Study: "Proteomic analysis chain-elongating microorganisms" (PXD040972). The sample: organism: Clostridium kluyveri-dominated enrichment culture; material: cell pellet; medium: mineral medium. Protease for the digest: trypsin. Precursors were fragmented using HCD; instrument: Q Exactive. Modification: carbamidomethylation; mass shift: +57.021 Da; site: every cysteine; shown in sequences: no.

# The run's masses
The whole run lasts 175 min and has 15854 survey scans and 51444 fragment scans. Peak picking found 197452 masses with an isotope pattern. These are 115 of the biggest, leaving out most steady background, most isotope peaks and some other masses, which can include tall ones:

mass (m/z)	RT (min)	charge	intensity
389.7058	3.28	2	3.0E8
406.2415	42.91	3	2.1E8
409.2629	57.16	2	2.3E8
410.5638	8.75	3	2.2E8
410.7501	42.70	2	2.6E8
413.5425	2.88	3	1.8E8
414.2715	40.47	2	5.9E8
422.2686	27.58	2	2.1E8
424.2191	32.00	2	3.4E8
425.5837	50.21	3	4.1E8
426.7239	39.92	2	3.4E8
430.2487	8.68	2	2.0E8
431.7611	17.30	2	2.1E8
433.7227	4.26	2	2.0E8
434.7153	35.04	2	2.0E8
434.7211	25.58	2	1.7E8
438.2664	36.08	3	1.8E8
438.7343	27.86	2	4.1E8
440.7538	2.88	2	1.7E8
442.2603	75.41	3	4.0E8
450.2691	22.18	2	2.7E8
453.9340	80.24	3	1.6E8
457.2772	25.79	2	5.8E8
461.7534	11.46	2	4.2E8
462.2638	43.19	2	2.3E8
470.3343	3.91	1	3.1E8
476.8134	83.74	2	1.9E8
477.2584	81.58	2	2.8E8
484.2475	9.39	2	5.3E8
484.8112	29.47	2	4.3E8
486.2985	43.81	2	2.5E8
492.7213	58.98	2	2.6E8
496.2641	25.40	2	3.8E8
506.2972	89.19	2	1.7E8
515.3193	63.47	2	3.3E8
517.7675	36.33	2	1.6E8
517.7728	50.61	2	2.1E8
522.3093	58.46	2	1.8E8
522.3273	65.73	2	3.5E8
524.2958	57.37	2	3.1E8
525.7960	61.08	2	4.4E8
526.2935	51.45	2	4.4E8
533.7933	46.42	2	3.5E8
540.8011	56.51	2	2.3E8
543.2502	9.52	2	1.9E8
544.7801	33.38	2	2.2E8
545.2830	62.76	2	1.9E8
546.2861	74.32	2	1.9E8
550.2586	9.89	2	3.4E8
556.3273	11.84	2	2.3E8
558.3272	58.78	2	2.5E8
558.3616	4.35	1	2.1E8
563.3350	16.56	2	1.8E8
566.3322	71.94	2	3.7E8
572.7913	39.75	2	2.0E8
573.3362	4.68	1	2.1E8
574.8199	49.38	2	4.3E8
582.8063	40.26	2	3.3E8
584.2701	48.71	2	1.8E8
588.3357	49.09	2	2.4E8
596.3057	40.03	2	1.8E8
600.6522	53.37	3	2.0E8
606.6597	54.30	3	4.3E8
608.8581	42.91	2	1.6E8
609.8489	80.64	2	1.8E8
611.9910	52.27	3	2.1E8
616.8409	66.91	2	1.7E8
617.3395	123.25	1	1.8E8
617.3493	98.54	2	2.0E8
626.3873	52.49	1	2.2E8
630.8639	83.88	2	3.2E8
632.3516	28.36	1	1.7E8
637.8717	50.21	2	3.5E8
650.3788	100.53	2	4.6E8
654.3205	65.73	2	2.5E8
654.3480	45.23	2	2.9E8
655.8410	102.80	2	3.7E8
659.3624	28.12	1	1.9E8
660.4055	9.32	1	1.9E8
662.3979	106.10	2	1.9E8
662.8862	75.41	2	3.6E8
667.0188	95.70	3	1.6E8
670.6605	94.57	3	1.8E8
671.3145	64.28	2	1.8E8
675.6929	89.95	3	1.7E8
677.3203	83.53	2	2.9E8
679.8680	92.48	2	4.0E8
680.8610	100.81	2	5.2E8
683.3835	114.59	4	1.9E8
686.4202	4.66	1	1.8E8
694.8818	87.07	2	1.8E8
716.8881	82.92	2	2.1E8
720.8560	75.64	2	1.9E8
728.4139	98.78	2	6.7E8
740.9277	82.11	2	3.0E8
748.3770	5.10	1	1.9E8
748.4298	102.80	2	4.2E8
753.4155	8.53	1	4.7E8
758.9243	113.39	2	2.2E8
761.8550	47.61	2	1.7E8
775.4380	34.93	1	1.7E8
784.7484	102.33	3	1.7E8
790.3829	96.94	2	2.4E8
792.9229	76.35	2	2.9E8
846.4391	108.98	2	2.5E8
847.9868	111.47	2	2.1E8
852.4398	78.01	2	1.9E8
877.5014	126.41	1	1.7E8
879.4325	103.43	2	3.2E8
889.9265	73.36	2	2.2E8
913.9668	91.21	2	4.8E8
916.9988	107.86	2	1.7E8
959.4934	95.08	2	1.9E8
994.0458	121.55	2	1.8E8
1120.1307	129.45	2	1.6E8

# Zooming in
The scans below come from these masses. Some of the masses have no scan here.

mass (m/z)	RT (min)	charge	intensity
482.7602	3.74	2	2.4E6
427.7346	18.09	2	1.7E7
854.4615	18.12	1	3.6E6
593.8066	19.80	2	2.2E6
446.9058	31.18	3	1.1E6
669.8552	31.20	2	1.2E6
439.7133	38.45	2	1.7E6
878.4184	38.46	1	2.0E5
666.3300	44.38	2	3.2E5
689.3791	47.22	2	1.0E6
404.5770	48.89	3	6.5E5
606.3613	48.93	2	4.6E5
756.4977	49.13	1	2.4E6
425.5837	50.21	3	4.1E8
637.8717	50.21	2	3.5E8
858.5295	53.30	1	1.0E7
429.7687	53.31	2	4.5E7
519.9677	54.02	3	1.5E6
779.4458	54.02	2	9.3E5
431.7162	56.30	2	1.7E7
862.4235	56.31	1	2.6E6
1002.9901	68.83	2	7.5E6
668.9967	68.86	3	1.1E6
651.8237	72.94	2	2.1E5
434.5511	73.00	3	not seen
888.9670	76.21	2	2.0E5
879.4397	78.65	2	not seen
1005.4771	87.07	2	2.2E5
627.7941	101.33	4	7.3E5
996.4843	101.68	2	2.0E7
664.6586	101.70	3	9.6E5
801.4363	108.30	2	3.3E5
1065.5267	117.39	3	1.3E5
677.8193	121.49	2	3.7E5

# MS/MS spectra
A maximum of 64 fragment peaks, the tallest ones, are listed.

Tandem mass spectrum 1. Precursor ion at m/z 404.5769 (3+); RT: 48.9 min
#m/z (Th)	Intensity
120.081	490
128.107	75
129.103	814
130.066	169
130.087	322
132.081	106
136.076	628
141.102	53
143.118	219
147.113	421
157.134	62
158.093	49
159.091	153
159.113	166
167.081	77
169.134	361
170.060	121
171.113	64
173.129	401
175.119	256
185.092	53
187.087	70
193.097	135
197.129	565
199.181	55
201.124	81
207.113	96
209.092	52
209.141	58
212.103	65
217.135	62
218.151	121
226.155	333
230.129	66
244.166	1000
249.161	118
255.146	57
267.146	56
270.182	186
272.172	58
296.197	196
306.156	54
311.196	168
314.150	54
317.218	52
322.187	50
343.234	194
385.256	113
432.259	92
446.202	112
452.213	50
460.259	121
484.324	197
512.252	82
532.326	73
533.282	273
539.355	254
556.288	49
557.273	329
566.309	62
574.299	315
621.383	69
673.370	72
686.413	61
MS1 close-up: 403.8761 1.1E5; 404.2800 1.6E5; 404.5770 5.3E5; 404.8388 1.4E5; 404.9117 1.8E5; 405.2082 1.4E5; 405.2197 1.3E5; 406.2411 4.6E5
Call: KPSFNVPVVPK
P(correct): 0.99
Could also be: n/a
Fragment matches: y2+ (244.166), y1-H2O+ (129.103), imm. F (120.081), y1+ (147.113), b2+ (226.155), b5-NH3+ (557.273), y1-NH3+ (130.087), b5+ (574.299), y5+ (539.355), internal VPV (296.197), y3+ (343.234), y5++ (270.182), b4+ (460.259), internal PSFN (446.202), a4+ (432.259), b6+ (673.370), b5-H2O+ (556.288)

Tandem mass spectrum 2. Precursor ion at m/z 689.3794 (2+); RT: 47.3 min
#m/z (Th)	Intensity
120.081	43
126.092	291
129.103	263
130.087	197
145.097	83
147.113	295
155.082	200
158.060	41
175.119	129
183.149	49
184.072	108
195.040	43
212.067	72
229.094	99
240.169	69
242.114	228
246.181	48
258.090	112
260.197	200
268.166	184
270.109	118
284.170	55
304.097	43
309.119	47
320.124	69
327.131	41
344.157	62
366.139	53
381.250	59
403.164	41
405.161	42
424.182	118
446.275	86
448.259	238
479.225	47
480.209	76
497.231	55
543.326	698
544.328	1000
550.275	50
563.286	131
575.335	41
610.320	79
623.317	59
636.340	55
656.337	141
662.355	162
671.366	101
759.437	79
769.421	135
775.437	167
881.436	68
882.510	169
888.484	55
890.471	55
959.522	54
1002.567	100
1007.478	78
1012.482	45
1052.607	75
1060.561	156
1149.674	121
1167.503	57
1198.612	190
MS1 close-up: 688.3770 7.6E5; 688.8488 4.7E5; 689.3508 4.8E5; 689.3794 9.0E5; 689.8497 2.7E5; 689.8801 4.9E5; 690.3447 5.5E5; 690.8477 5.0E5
Call: NNPGILISGHDLK
P(correct): 0.99
Could also be: n/a
Fragment matches: y1+ (147.113), y1-H2O+ (129.103), y2+ (260.197), y1-NH3+ (130.087), internal PGI (268.166), y8+ (882.510), y6+ (656.337), y7+ (769.421), y11+ (1149.674), b2+ (229.094), y10+ (1052.607), b2-NH3+ (212.067), internal PGIL (381.250), b4-NH3+ (366.139), b3-NH3+ (309.119), b5-NH3+ (479.225), y11++ (575.335)

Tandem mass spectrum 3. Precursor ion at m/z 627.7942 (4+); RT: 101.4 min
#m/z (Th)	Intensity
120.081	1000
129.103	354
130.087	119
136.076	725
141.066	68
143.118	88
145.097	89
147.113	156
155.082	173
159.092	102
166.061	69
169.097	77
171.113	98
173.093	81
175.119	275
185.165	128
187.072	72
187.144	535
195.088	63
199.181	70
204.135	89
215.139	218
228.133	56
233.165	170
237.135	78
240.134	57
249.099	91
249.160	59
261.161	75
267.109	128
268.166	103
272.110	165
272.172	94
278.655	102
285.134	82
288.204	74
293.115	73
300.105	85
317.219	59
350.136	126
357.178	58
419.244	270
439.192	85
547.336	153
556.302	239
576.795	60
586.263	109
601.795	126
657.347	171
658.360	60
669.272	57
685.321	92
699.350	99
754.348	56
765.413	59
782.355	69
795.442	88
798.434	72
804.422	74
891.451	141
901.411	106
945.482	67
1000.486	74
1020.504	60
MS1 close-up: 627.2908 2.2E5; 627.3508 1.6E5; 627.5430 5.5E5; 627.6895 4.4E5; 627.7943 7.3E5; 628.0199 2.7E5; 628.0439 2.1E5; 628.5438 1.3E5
Call: ATEHFISDVHGEYESFTHMLR selected as M+2
P(correct): 0.99
Could also be: n/a
Fragment matches: imm. F (120.081), imm. Y (136.076), y1+ (175.119), y3+ (419.244), y4+ (556.302), b2-H2O+ (155.082), y5+ (657.347), internal FI-CO (233.165), y7+ (891.451), internal EH (267.109), internal GEY (350.136), b5+ (586.263), b8+ (901.411), y4++ (278.655), b6+ (699.350), y11++ (685.321), internal EH-H2O (249.099), a2+ (145.097), b4+ (439.192), internal HF (285.134), b2+ (173.093), internal VH (237.135), internal FI (261.161), y2+ (288.204), y6+ (804.422), b9+ (1000.486), internal EY (293.115), internal GE (187.072), internal HG (195.088), y8+ (1020.504)

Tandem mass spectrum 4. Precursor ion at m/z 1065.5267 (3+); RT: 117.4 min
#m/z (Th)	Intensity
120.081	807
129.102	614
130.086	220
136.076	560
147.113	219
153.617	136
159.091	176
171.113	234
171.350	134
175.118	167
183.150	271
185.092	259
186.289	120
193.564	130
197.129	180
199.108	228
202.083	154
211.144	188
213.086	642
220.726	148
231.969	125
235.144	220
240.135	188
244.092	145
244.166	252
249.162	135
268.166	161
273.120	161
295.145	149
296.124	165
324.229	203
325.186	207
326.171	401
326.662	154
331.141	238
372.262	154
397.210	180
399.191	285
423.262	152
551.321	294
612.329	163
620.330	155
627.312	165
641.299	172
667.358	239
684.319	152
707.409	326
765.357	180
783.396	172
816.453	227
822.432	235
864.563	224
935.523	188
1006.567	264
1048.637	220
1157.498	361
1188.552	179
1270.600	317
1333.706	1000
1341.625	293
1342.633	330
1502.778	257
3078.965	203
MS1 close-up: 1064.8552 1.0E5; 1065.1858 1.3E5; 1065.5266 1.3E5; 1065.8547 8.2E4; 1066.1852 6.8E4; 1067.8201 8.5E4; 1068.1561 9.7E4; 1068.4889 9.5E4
Call: none found

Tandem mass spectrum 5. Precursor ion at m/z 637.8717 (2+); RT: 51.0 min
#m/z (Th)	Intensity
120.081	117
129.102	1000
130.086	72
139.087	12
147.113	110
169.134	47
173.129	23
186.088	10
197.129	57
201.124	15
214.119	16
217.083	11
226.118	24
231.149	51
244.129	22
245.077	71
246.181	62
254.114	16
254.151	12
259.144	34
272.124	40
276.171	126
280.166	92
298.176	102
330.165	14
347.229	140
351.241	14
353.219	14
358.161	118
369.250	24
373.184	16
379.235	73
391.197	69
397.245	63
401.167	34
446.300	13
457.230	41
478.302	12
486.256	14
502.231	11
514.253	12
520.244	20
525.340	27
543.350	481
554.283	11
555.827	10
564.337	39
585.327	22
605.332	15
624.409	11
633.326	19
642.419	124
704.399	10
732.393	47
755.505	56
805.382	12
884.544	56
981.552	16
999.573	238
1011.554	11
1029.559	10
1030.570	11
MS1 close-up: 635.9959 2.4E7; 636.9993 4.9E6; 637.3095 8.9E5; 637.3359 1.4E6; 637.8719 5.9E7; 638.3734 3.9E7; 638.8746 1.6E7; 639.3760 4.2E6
Call: FKDEIVPVTVK
P(correct): 0.99
Could also be: n/a
Fragment matches: y1-H2O+ (129.102), y5+ (543.350), y9+ (999.573), y3+ (347.229), b2+ (276.171), y6+ (642.419), internal DEI (358.161), imm. F (120.081), y1+ (147.113), internal PVT (298.176), internal PVT-H2O (280.166), y1-NH3+ (130.086), internal DE (245.077), b3+ (391.197), internal VPVT (397.245), y2+ (246.181), internal VP (197.129), y7+ (755.505), y8+ (884.544), b6+ (732.393), internal VP-CO (169.134), internal DEIV (457.230), y10++ (564.337), b2-NH3+ (259.144), y5-H2O+ (525.340), y7-H2O++ (369.250), internal VT-CO (173.129), internal KD (244.129), b4+ (520.244), b5+ (633.326), b3-H2O+ (373.184), internal VT (201.124), a5+ (605.332), internal KDEI (486.256), y4+ (446.300), b9+ iso1 (1030.570), y6-H2O+ (624.409), b9-H2O+ (1011.554), b4-H2O+ (502.231), internal DE-CO (217.083), y10-NH3++ (555.827), b9+ (1029.559), a6+ (704.399)

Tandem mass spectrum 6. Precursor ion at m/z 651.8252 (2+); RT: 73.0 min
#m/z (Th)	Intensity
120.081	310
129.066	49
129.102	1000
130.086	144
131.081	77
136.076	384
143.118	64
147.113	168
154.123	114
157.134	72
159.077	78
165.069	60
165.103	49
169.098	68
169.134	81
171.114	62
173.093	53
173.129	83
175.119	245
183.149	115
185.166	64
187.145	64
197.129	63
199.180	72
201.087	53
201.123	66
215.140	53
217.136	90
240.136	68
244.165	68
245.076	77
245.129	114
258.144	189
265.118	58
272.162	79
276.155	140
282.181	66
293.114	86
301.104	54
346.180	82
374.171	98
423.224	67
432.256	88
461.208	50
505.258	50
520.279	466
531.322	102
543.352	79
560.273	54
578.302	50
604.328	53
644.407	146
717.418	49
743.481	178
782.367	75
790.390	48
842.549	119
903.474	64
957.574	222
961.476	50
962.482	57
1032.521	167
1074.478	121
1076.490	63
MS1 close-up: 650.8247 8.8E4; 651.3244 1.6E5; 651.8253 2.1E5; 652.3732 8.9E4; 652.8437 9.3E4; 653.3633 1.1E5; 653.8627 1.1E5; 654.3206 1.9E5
Call: KVYEFDPFEK selected as M+1
P(correct): 0.99
Could also be: n/a
Fragment matches: y1-H2O+ (129.102), b4+ (520.279), imm. Y (136.076), imm. F (120.081), y2-H2O+ (258.144), y1+ (147.113), y1-NH3+ (130.086), y2+ (276.155), y8+ (1074.478), internal PFE (374.171), b6+ (782.367), y3+ (423.224)

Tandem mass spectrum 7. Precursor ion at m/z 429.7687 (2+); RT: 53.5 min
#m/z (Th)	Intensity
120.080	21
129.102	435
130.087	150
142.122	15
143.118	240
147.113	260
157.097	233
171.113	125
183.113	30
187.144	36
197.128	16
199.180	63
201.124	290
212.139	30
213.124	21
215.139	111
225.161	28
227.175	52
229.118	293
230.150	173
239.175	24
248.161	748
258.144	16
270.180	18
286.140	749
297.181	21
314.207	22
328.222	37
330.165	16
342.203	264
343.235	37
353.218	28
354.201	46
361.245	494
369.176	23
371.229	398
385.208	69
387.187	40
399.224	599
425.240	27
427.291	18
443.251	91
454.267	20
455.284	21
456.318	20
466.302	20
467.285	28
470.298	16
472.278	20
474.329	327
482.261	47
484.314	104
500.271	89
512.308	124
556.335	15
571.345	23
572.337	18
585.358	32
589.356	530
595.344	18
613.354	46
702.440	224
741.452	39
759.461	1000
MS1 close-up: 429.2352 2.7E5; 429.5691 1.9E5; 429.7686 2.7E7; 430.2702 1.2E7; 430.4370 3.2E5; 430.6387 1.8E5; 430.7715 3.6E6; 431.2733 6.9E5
Call: VGIDIITK
P(correct): 0.99
Could also be: n/a
Fragment matches: y7+ (759.461), internal GID (286.140), y2+ (248.161), internal GIDI (399.224), y5+ (589.356), y3+ (361.245), a2+ (129.102), y7-H2O++ (371.229), y4+ (474.329), internal ID (229.118), internal ID-CO (201.124), internal IDI (342.203), y1+ (147.113), internal GI-CO (143.118), b2+ (157.097), y6+ (702.440), y2-H2O+ (230.150), y1-NH3+ (130.087), internal GI (171.113), internal IT (215.139), internal DIIT (443.251), b4+ (385.208), internal II-CO (199.180), internal II (227.175), y7-H2O+ (741.452), y3-H2O+ (343.235), internal IIT (328.222), internal IT-CO (187.144), y5-H2O+ (571.345), internal IDII (455.284), y4-H2O+ (456.318), b3+ (270.180), internal IT-H2O (197.128)

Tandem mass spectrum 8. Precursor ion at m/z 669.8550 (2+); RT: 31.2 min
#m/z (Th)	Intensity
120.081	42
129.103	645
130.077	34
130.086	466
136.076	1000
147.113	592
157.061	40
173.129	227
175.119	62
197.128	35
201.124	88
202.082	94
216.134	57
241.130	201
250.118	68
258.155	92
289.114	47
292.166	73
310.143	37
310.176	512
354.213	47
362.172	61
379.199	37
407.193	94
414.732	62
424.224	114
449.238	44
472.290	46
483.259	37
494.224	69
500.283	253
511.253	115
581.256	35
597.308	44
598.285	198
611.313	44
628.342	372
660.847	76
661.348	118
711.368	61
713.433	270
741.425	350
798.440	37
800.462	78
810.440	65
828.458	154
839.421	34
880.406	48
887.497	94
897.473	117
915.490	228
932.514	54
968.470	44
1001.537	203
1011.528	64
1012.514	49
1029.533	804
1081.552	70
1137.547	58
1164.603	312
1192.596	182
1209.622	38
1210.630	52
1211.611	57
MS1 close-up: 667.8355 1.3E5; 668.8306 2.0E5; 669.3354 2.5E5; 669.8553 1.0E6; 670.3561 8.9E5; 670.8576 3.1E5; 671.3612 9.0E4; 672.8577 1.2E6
Call: TRLEQISSNYK
P(correct): 0.99
Could also be: n/a
Fragment matches: imm. Y (136.076), b9+ (1029.533), y1-H2O+ (129.103), y1+ (147.113), y2+ (310.176), y1-NH3+ (130.086), b5+ (628.342), b6+ (741.425), a10+ (1164.603), a6+ (713.433), b4+ (500.283), b8+ (915.490), internal IS-CO (173.129), a9+ (1001.537), b2-NH3+ (241.130), y5+ (598.285), b10+ (1192.596), b7+ (828.458), prec-NH3++ (661.348), b8-H2O+ (897.473), y4+ (511.253), y3+ (424.224), a8+ (887.497), internal SN (202.082), y3-NH3+ (407.193), b2+ (258.155), internal IS (201.124), a7+ (800.462), prec-H2O++ (660.847), y2-H2O+ (292.166), y9+ (1081.552), y4-NH3+ (494.224), b7-H2O+ (810.440), b9-H2O+ (1011.528), b7++ (414.732), y6+ (711.368), b9-NH3+ (1012.514), b3-NH3+ (354.213), internal SSN (289.114), a4+ (472.290), y8+ (968.470), b5-NH3+ (611.313), b4-NH3+ (483.259), y5-NH3+ (581.256), y7+ (839.421)

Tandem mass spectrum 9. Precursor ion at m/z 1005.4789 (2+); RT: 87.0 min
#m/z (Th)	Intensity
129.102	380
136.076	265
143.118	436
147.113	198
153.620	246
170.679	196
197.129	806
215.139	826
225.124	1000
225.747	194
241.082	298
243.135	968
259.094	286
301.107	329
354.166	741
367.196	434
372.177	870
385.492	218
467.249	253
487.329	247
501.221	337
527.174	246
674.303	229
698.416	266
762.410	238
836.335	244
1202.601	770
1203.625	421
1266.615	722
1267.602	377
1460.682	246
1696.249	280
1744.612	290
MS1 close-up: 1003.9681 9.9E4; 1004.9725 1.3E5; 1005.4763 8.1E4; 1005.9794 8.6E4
Call: EIELEEPYEN(+0.98)M(+15.99)GAQLVK selected as M+1
P(correct): 0.85
Could also be: anything else, probability 0.15
Fragment matches: b2-H2O+ (225.124), b2+ (243.135), b3+ (372.177), a2+ (215.139), y11-CH4SO+ (1202.601), b3-H2O+ (354.166), y11+ (1266.615), y1-H2O+ (129.102), internal ELEE (501.221), internal EE-H2O (241.082), internal EE (259.094), imm. Y (136.076), b4-H2O+ (467.249), y4+ (487.329), y7+ (762.410), y1+ (147.113)

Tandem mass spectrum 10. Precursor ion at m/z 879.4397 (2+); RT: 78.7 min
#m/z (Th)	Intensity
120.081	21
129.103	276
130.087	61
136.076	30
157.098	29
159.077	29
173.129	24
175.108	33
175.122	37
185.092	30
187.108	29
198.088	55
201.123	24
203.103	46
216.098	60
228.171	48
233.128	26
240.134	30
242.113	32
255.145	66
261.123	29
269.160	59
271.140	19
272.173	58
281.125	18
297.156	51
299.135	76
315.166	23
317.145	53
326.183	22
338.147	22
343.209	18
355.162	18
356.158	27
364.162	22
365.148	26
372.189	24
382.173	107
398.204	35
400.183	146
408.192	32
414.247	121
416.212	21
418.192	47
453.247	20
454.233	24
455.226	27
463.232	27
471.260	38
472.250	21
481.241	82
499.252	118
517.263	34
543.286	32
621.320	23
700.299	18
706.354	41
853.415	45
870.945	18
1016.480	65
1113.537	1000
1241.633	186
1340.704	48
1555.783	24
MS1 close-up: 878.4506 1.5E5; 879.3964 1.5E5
Call: TTGGTVKPYFYEAAPR
P(correct): 0.90
Could also be: n/a
Fragment matches: y9+ (1113.537), y10+ (1241.633), b5-H2O+ (400.183), y4+ (414.247), b6-H2O+ (499.252), b4-H2O+ (299.135), y2-NH3+ (255.145), y8+ (1016.480), internal TGG (216.098), y2+ (272.173), internal TGG-H2O (198.088), b4+ (317.145), y11+ (1340.704), internal VK (228.171), b5+ (418.192), b2+ (203.103), y7+ (853.415), y6+ (706.354), y1+ (175.122), b6+ (517.263), a2+ (175.108), y5+ (543.286), internal PYF (408.192), b3-H2O+ (242.113), b2-H2O+ (185.092), internal AAP (240.134), imm. Y (136.076), internal PY (261.123), internal TG (159.077), internal PY-CO (233.128), internal TV (201.123), y14+ (1555.783), internal TV-CO (173.129), y10++ (621.320), internal GGTV (315.166), y3-NH3+ (326.183), imm. F (120.081), b9++ (453.247), prec-NH3++ (870.945), y3+ (343.209), internal PYFYE (700.299)

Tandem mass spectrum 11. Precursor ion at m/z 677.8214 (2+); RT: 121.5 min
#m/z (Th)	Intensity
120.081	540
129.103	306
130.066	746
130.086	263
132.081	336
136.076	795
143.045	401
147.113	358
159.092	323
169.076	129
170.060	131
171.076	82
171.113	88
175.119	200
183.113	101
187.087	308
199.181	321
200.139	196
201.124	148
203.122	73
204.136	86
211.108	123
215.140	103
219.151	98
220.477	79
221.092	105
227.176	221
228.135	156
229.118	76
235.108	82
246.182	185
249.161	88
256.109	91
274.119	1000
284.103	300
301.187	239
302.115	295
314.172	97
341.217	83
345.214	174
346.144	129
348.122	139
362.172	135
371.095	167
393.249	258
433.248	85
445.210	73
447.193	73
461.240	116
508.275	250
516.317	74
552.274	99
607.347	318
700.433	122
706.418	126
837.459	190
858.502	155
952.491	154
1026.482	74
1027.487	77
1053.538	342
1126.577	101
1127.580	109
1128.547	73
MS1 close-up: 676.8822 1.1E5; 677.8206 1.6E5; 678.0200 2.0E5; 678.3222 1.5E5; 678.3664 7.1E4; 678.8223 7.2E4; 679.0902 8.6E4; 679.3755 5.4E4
Call: DWTDMVVDFVK
P(correct): 0.99
Could also be: n/a
Fragment matches: a2+ (274.119), imm. F (120.081), y1+ (147.113), y9+ (1053.538), imm. W (159.092), y5+ (607.347), y1-H2O+ (129.103), b2-H2O+ (284.103), b2+ (302.115), y1-NH3+ (130.086), y3+ (393.249), y4+ (508.275), y7+ (837.459), y2+ (246.182), y8+ (952.491), internal TDM (348.122), internal VDF (362.172), internal DMV (346.144), y6+ (706.418), internal VVDF (461.240), internal VVD (314.172), internal DMVV (445.210), internal TDMV (447.193)

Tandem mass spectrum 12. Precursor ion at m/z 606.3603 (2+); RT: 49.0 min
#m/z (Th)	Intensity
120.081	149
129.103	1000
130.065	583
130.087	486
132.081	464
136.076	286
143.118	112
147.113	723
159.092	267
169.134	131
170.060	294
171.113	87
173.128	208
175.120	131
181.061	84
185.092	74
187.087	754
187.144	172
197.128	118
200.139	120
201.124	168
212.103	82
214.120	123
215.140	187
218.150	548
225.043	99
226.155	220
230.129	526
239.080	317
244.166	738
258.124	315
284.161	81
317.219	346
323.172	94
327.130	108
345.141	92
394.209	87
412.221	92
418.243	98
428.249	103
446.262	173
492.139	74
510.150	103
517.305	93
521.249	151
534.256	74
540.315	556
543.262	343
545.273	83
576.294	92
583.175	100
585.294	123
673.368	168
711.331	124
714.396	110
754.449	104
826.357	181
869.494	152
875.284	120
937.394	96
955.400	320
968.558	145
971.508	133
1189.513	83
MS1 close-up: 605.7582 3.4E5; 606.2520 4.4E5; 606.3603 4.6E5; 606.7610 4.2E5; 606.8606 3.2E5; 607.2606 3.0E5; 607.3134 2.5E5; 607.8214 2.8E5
Same neutral mass as scan 1, at another charge and at about the same time. Shared peaks include scan 1's b2+, b6+, y1+ and y2+.
Call: KPSFNVPVVPK
P(correct): 0.99
Could also be: n/a
Fragment matches: y1-H2O+ (129.103), y2+ (244.166), y1+ (147.113), y1-NH3+ (130.087), b2+ (226.155), b6+ (673.368), b8+ (869.494), imm. F (120.081), b9+ (968.558)

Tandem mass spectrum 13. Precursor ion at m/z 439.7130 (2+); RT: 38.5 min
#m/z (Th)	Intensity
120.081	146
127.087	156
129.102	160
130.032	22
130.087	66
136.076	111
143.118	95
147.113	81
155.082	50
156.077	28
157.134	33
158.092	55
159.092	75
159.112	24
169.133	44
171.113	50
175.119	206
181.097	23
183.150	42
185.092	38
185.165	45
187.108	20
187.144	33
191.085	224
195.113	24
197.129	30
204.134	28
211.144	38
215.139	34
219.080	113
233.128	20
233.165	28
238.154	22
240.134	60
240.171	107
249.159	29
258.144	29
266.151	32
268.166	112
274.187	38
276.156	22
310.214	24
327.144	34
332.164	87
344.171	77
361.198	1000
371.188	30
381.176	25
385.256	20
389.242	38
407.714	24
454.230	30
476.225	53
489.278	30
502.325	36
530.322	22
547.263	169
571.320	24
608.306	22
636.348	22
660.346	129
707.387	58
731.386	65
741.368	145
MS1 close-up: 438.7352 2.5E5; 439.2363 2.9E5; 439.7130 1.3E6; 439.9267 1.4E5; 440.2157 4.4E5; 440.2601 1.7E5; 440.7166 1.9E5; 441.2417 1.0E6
Call: M(+15.99)AIADWR
P(correct): 0.99
Could also be: n/a
Fragment matches: y2+ (361.198), a2+ (191.085), y1+ (175.119), y4+ (547.263), y5+ (660.346), b2+ (219.080), b3-CH4SO+ (268.166), b3+ (332.164), y2-NH3+ (344.171), imm. W (159.092), y6+ (731.386), y1-NH3+ (158.092), y3+ (476.225), b2-CH4SO+ (155.082), b5-CH4SO+ (454.230), prec-CH4SO++ (407.714)

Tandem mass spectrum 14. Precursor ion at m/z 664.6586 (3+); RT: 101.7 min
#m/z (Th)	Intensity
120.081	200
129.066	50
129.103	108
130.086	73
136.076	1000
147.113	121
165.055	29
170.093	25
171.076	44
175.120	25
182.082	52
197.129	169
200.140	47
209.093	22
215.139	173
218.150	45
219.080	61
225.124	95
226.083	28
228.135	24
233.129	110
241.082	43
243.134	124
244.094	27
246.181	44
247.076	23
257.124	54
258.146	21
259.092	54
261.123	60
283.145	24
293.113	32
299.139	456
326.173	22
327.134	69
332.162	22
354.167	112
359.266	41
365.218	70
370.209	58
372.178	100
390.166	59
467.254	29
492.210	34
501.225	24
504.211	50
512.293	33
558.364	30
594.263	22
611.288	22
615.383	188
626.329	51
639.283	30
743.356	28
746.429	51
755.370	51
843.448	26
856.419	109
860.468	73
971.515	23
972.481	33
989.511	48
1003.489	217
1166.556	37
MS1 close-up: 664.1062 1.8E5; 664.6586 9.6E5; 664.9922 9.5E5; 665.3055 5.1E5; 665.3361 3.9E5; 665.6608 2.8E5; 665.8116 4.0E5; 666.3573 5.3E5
Call: EIELEEPYENMGAQLVK
P(correct): 0.99
Could also be: n/a
Fragment matches: imm. Y (136.076), y6+ (615.383), a2+ (215.139), b2+ (243.134), y1+ (147.113), b3-H2O+ (354.167), internal PY-CO (233.129), y1-H2O+ (129.103), b3+ (372.178), b2-H2O+ (225.124), y8+ (860.468), y1-NH3+ (130.086), internal PY (261.123), internal EPY (390.166), internal GAQL (370.209), internal EE (259.092), internal GAQ (257.124), y7+ (746.429), internal GA (129.066), internal PYEN (504.211), y9+ (989.511), y2+ (246.181), internal EE-H2O (241.082), y3+ (359.266), y9-NH3+ (972.481), internal YE (293.113), y5+ (558.364), b4-H2O+ (467.254), internal EN-H2O (226.083), internal EN (244.094), y8-NH3+ (843.448)

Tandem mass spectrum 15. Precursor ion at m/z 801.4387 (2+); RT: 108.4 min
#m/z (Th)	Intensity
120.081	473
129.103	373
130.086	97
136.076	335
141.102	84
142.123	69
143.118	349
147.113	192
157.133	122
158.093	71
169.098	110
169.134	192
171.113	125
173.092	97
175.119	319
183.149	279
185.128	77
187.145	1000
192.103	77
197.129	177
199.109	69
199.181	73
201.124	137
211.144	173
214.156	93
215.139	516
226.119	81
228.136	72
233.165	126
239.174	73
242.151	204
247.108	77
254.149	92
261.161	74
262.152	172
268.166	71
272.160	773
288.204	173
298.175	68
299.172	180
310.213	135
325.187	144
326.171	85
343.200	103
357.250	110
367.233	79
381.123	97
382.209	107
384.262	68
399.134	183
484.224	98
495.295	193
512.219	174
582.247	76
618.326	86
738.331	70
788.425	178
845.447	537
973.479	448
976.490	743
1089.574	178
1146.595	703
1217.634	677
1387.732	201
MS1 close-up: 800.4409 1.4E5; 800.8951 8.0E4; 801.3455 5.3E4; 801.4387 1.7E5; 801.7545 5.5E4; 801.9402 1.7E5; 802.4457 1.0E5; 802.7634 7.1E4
Call: TIGIAGIMGGLNSEIR
P(correct): 0.99
Could also be: n/a
Fragment matches: a2+ (187.145), b3+ (272.160), y9+ (976.490), y11+ (1146.595), y12+ (1217.634), y8+ (845.447), b2+ (215.139), internal IG-CO (143.118), y1+ (175.119), internal GIA (242.151), y14+ (1387.732), b6-H2O+ (495.295), internal GIAG (299.172), y10+ (1089.574), y7+ (788.425), b2-H2O+ (197.129), y2+ (288.204), internal IG (171.113), internal IA-CO (157.133), b3-H2O+ (254.149), y5+ (618.326), b4-H2O+ (367.233), internal IA (185.128), internal LN (228.136), y1-NH3+ (158.093)

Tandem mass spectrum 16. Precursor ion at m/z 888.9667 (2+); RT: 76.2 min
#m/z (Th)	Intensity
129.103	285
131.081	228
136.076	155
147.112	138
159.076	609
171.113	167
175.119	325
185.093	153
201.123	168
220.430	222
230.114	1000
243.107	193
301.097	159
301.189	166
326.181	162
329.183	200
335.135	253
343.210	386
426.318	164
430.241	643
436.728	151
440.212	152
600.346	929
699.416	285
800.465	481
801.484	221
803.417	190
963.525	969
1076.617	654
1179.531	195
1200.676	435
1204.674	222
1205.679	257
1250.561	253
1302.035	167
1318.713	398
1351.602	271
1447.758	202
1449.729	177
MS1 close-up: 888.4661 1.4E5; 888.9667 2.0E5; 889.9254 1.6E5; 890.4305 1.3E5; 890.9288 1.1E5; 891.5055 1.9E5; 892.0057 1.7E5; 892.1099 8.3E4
Call: SAAVENQLYTVGISPAR selected as M+1
P(correct): 0.99
Could also be: n/a
Fragment matches: b3+ (230.114), y9+ (963.525), y6+ (600.346), y10+ (1076.617), y4+ (430.241), b2+ (159.076), y8+ (800.465), y12+ (1318.713), y3+ (343.210), y1+ (175.119), y7+ (699.416), y11+ iso1 (1205.679), a2+ (131.081), y11+ (1204.674), y13+ (1447.758), b4+ (329.183), internal NQ (243.107), internal TV (201.123), internal AV (171.113), a4+ (301.189), y3-NH3+ (326.181), imm. Y (136.076), internal SP (185.093), b5-H2O+ (440.212)

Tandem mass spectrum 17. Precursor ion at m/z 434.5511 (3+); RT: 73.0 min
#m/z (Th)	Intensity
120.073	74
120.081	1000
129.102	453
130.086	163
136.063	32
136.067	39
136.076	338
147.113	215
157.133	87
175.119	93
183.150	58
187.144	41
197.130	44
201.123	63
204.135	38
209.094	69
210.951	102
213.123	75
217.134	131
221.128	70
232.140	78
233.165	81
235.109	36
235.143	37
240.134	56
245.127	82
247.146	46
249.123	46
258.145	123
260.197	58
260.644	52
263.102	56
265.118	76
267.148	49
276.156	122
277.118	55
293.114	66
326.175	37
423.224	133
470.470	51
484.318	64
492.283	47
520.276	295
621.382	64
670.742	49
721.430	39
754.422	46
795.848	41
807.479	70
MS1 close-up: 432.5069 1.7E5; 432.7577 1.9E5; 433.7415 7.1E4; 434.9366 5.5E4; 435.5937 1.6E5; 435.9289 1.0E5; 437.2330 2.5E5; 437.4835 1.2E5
Call: KVYEFDPFEK
P(correct): 0.90
Could also be: n/a
Fragment matches: imm. F (120.081), y1-H2O+ (129.102), imm. Y (136.076), b4+ (520.276), y1+ (147.113), y1-NH3+ (130.086), y3+ (423.224), internal PF-CO (217.134), y2-H2O+ (258.145), y2+ (276.156), internal PF (245.127), internal YE-CO (265.118), internal YE (293.114), internal FD (263.102), internal EF (277.118), b4++ (260.644), a4+ (492.283), internal EF-CO (249.123), internal FD-CO (235.109)

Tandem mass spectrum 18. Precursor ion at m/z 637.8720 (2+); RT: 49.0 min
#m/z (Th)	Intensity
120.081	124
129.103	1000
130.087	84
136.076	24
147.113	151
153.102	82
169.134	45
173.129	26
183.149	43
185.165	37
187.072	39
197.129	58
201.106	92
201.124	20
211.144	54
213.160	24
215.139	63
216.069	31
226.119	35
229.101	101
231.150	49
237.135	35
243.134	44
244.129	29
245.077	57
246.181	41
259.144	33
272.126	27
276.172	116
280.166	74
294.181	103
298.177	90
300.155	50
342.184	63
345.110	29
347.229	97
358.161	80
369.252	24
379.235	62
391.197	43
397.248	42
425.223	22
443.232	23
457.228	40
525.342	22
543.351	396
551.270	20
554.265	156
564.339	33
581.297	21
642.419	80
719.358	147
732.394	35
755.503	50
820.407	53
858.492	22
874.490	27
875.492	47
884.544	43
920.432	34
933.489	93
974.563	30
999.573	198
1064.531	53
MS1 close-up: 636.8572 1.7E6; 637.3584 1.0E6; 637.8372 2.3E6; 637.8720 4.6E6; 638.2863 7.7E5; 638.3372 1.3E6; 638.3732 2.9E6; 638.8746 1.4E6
The same precursor as scan 5, but 2 min earlier. Shared peaks include scan 5's y2+, y3+, y5+, y6+, y7+, y8+, y9+ and y10++.
Call: FKDEIVPVTVK
P(correct): 0.99
Could also be: n/a
Fragment matches: y1-H2O+ (129.103), y5+ (543.351), y9+ (999.573), y1+ (147.113), imm. F (120.081), b2+ (276.172), y3+ (347.229), internal PVT (298.177), y1-NH3+ (130.087), internal DEI (358.161), y6+ (642.419), internal PVT-H2O (280.166), y7+ (755.503), y8+ (884.544), b3+ (391.197), internal VPVT (397.248), y2+ (246.181), internal DEIV (457.228), b6+ (732.394), b2-NH3+ (259.144), y10++ (564.339), y7-H2O++ (369.252), y5-H2O+ (525.342)

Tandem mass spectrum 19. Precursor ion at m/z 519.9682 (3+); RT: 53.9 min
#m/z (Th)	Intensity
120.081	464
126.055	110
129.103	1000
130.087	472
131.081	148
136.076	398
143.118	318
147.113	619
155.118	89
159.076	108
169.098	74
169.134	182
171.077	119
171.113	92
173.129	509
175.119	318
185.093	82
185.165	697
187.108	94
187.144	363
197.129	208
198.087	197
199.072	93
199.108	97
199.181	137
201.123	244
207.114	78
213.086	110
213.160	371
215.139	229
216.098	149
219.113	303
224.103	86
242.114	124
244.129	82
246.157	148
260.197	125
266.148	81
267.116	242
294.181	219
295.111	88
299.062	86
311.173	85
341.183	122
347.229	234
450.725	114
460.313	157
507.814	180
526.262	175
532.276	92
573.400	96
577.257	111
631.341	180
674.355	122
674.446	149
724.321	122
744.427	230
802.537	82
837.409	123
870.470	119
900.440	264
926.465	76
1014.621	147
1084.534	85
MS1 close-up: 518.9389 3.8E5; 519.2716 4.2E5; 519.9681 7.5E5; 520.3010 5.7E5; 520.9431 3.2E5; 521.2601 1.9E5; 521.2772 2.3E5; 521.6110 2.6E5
Call: QSITNPDKTIISIK
P(correct): 0.99
Could also be: n/a
Fragment matches: y1-H2O+ (129.103), y1+ (147.113), y1-NH3+ (130.087), y3+ (347.229), b2-H2O+ (198.087), y9++ (507.814), b5-H2O+ (526.262), y4+ (460.313), b2+ (216.098), y6+ (674.446), y9+ (1014.621), y2+ (260.197), internal PDK (341.183), y5+ (573.400), b2-NH3+ (199.072), b3-H2O+ (311.173), y7+ (802.537)

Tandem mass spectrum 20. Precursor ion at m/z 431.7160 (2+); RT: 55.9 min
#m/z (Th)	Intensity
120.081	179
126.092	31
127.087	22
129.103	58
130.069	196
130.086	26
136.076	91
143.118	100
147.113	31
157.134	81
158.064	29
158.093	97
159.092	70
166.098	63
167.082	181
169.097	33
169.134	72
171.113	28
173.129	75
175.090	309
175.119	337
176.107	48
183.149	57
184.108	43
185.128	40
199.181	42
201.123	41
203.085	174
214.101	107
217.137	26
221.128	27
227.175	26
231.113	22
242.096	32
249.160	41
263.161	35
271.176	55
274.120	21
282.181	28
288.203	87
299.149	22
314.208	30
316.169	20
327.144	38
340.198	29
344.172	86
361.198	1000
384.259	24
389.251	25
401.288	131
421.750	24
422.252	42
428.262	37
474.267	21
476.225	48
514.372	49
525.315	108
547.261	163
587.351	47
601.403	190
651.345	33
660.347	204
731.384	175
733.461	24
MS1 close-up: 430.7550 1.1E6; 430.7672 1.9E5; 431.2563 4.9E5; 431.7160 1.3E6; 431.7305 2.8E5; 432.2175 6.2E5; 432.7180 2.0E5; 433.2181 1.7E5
Compared with scan 13, the neutral mass is about 15.99 Da lighter. The peaks in common include scan 13's y1+, y2+, y3+, y4+, y5+ and y6+. Moved by the same mass: scan 13's b2+ to 203.085, b3+ to 316.169.
Call: MAIADWR
P(correct): 0.99
Could also be: n/a
Fragment matches: y2+ (361.198), y1+ (175.119), a2+ (175.090), y5+ (660.347), y6+ (731.384), b2+ (203.085), y4+ (547.261), y1-NH3+ (158.093), y2-NH3+ (344.172), internal AI-CO (157.134), imm. W (159.092), y3+ (476.225), internal AI (185.128), b3+ (316.169)

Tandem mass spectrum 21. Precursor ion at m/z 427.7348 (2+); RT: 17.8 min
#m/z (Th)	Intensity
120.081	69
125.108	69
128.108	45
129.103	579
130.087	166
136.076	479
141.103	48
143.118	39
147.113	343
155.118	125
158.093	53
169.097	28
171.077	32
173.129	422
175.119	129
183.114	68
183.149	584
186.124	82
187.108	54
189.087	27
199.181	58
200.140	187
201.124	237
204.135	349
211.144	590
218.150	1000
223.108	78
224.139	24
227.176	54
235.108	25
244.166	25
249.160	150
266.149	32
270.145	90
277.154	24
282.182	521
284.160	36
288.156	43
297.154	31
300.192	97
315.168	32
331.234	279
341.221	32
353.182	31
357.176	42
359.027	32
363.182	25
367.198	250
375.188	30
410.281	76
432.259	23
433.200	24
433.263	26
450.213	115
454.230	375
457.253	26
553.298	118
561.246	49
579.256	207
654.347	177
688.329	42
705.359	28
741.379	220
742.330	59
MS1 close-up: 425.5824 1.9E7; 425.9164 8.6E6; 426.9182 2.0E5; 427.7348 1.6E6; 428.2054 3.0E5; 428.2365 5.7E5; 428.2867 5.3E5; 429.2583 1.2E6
Call: LSTVSYGK
P(correct): 0.99
Could also be: n/a
Fragment matches: y1-H2O+ (129.103), imm. Y (136.076), a2+ (173.129), y4+ (454.230), y2+ (204.135), y1+ (147.113), y3+ (367.198), b2+ (201.124), y7+ (741.379), y6+ (654.347), y1-NH3+ (130.087), y5+ (553.298), internal STV-H2O (270.145), y2-H2O+ (186.124), b2-H2O+ (183.114), y2-NH3+ (187.108), internal STV (288.156), b3-H2O+ (284.160), internal STVS (375.188), y5++ (277.154)

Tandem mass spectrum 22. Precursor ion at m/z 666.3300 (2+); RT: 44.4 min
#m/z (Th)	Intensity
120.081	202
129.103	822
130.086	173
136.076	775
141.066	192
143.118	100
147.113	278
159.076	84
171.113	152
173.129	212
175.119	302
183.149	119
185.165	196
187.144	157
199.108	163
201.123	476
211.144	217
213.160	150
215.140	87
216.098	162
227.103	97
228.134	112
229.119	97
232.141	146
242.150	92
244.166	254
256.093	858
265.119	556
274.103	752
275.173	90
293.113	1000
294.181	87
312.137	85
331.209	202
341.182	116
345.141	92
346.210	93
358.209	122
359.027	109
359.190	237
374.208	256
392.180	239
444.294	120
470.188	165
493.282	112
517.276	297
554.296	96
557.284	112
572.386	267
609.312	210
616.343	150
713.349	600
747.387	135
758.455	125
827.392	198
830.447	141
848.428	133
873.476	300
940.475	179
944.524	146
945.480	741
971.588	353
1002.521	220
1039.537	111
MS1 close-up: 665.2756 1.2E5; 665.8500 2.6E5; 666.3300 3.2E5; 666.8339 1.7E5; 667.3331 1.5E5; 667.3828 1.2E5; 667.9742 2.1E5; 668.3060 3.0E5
Call: YEVLNPEENPK
P(correct): 0.99
Could also be: n/a
Fragment matches: b2+ (293.113), y1-H2O+ (129.103), imm. Y (136.076), y6+ (713.349), a2+ (265.119), y1+ (147.113), y2+ (244.166), b3+ (392.180), y7+ (827.392), y8+ (940.475), y1-NH3+ (130.086), internal NPEE (470.188), y3+ (358.209), y3-NH3+ (341.182), y9+ (1039.537)
Probably mixed in: ISQEDADKIVGR (2+, m/z 665.85): y1+ (175.119), b2+ (201.123), y2+ (232.141), y3+ (331.209), y4+ (444.294), y5+ (572.386), y7+ (758.455), y8+ (873.476), y9+ (1002.521)

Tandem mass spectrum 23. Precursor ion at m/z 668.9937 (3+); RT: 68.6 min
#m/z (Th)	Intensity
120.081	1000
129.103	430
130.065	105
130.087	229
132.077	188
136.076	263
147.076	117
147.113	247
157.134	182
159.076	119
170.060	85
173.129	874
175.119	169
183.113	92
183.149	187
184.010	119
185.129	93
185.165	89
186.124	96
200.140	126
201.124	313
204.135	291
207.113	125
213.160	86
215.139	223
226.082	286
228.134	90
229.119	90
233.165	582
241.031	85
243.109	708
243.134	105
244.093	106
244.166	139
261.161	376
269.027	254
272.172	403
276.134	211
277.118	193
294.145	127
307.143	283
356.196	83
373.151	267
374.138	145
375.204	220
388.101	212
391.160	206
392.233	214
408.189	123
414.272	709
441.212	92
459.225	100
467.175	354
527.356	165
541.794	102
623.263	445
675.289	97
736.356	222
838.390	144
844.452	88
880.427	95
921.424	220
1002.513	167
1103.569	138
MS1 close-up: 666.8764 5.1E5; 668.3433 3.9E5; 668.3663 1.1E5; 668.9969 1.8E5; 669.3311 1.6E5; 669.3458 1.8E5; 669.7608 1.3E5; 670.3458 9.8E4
Call: SLENSGTNVTGTSDDLPIGK
P(correct): 0.90
Could also be: n/a
Fragment matches: a2+ (173.129), y4+ (414.272), y1-H2O+ (129.103), b2+ (201.124), y2+ (204.135), y1+ (147.113), y1-NH3+ (130.087), y10+ (1002.513), y5+ (527.356), y11+ (1103.569), y2-H2O+ (186.124), b2-H2O+ (183.113)

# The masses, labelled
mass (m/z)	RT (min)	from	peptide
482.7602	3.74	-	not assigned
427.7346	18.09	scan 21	LSTVSYGK
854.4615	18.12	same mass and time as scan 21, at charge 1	LSTVSYGK
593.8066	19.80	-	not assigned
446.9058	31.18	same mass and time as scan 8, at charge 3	TRLEQISSNYK
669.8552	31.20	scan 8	TRLEQISSNYK
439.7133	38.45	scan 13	M(+15.99)AIADWR
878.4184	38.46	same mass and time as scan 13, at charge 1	M(+15.99)AIADWR
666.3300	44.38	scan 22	YEVLNPEENPK
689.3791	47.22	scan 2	NNPGILISGHDLK
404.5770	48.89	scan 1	KPSFNVPVVPK
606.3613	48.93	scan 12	KPSFNVPVVPK
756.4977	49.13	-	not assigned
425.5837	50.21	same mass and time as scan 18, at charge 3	FKDEIVPVTVK
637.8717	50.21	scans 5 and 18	FKDEIVPVTVK
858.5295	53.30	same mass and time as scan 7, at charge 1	VGIDIITK
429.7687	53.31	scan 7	VGIDIITK
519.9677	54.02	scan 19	QSITNPDKTIISIK
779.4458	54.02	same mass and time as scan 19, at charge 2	QSITNPDKTIISIK
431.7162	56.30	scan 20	MAIADWR
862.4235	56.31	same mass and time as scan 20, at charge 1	MAIADWR
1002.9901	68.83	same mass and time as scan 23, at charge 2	SLENSGTNVTGTSDDLPIGK
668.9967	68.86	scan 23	SLENSGTNVTGTSDDLPIGK
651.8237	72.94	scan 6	KVYEFDPFEK selected as M+1
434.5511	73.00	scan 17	KVYEFDPFEK
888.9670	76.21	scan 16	SAAVENQLYTVGISPAR selected as M+1
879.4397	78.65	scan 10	TTGGTVKPYFYEAAPR
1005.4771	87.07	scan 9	EIELEEPYEN(+0.98)M(+15.99)GAQLVK selected as M+1
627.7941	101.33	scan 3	ATEHFISDVHGEYESFTHMLR selected as M+2
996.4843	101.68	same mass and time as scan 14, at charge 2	EIELEEPYENMGAQLVK
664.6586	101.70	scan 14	EIELEEPYENMGAQLVK
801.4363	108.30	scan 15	TIGIAGIMGGLNSEIR
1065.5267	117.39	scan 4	not assigned
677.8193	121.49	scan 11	DWTDMVVDFVK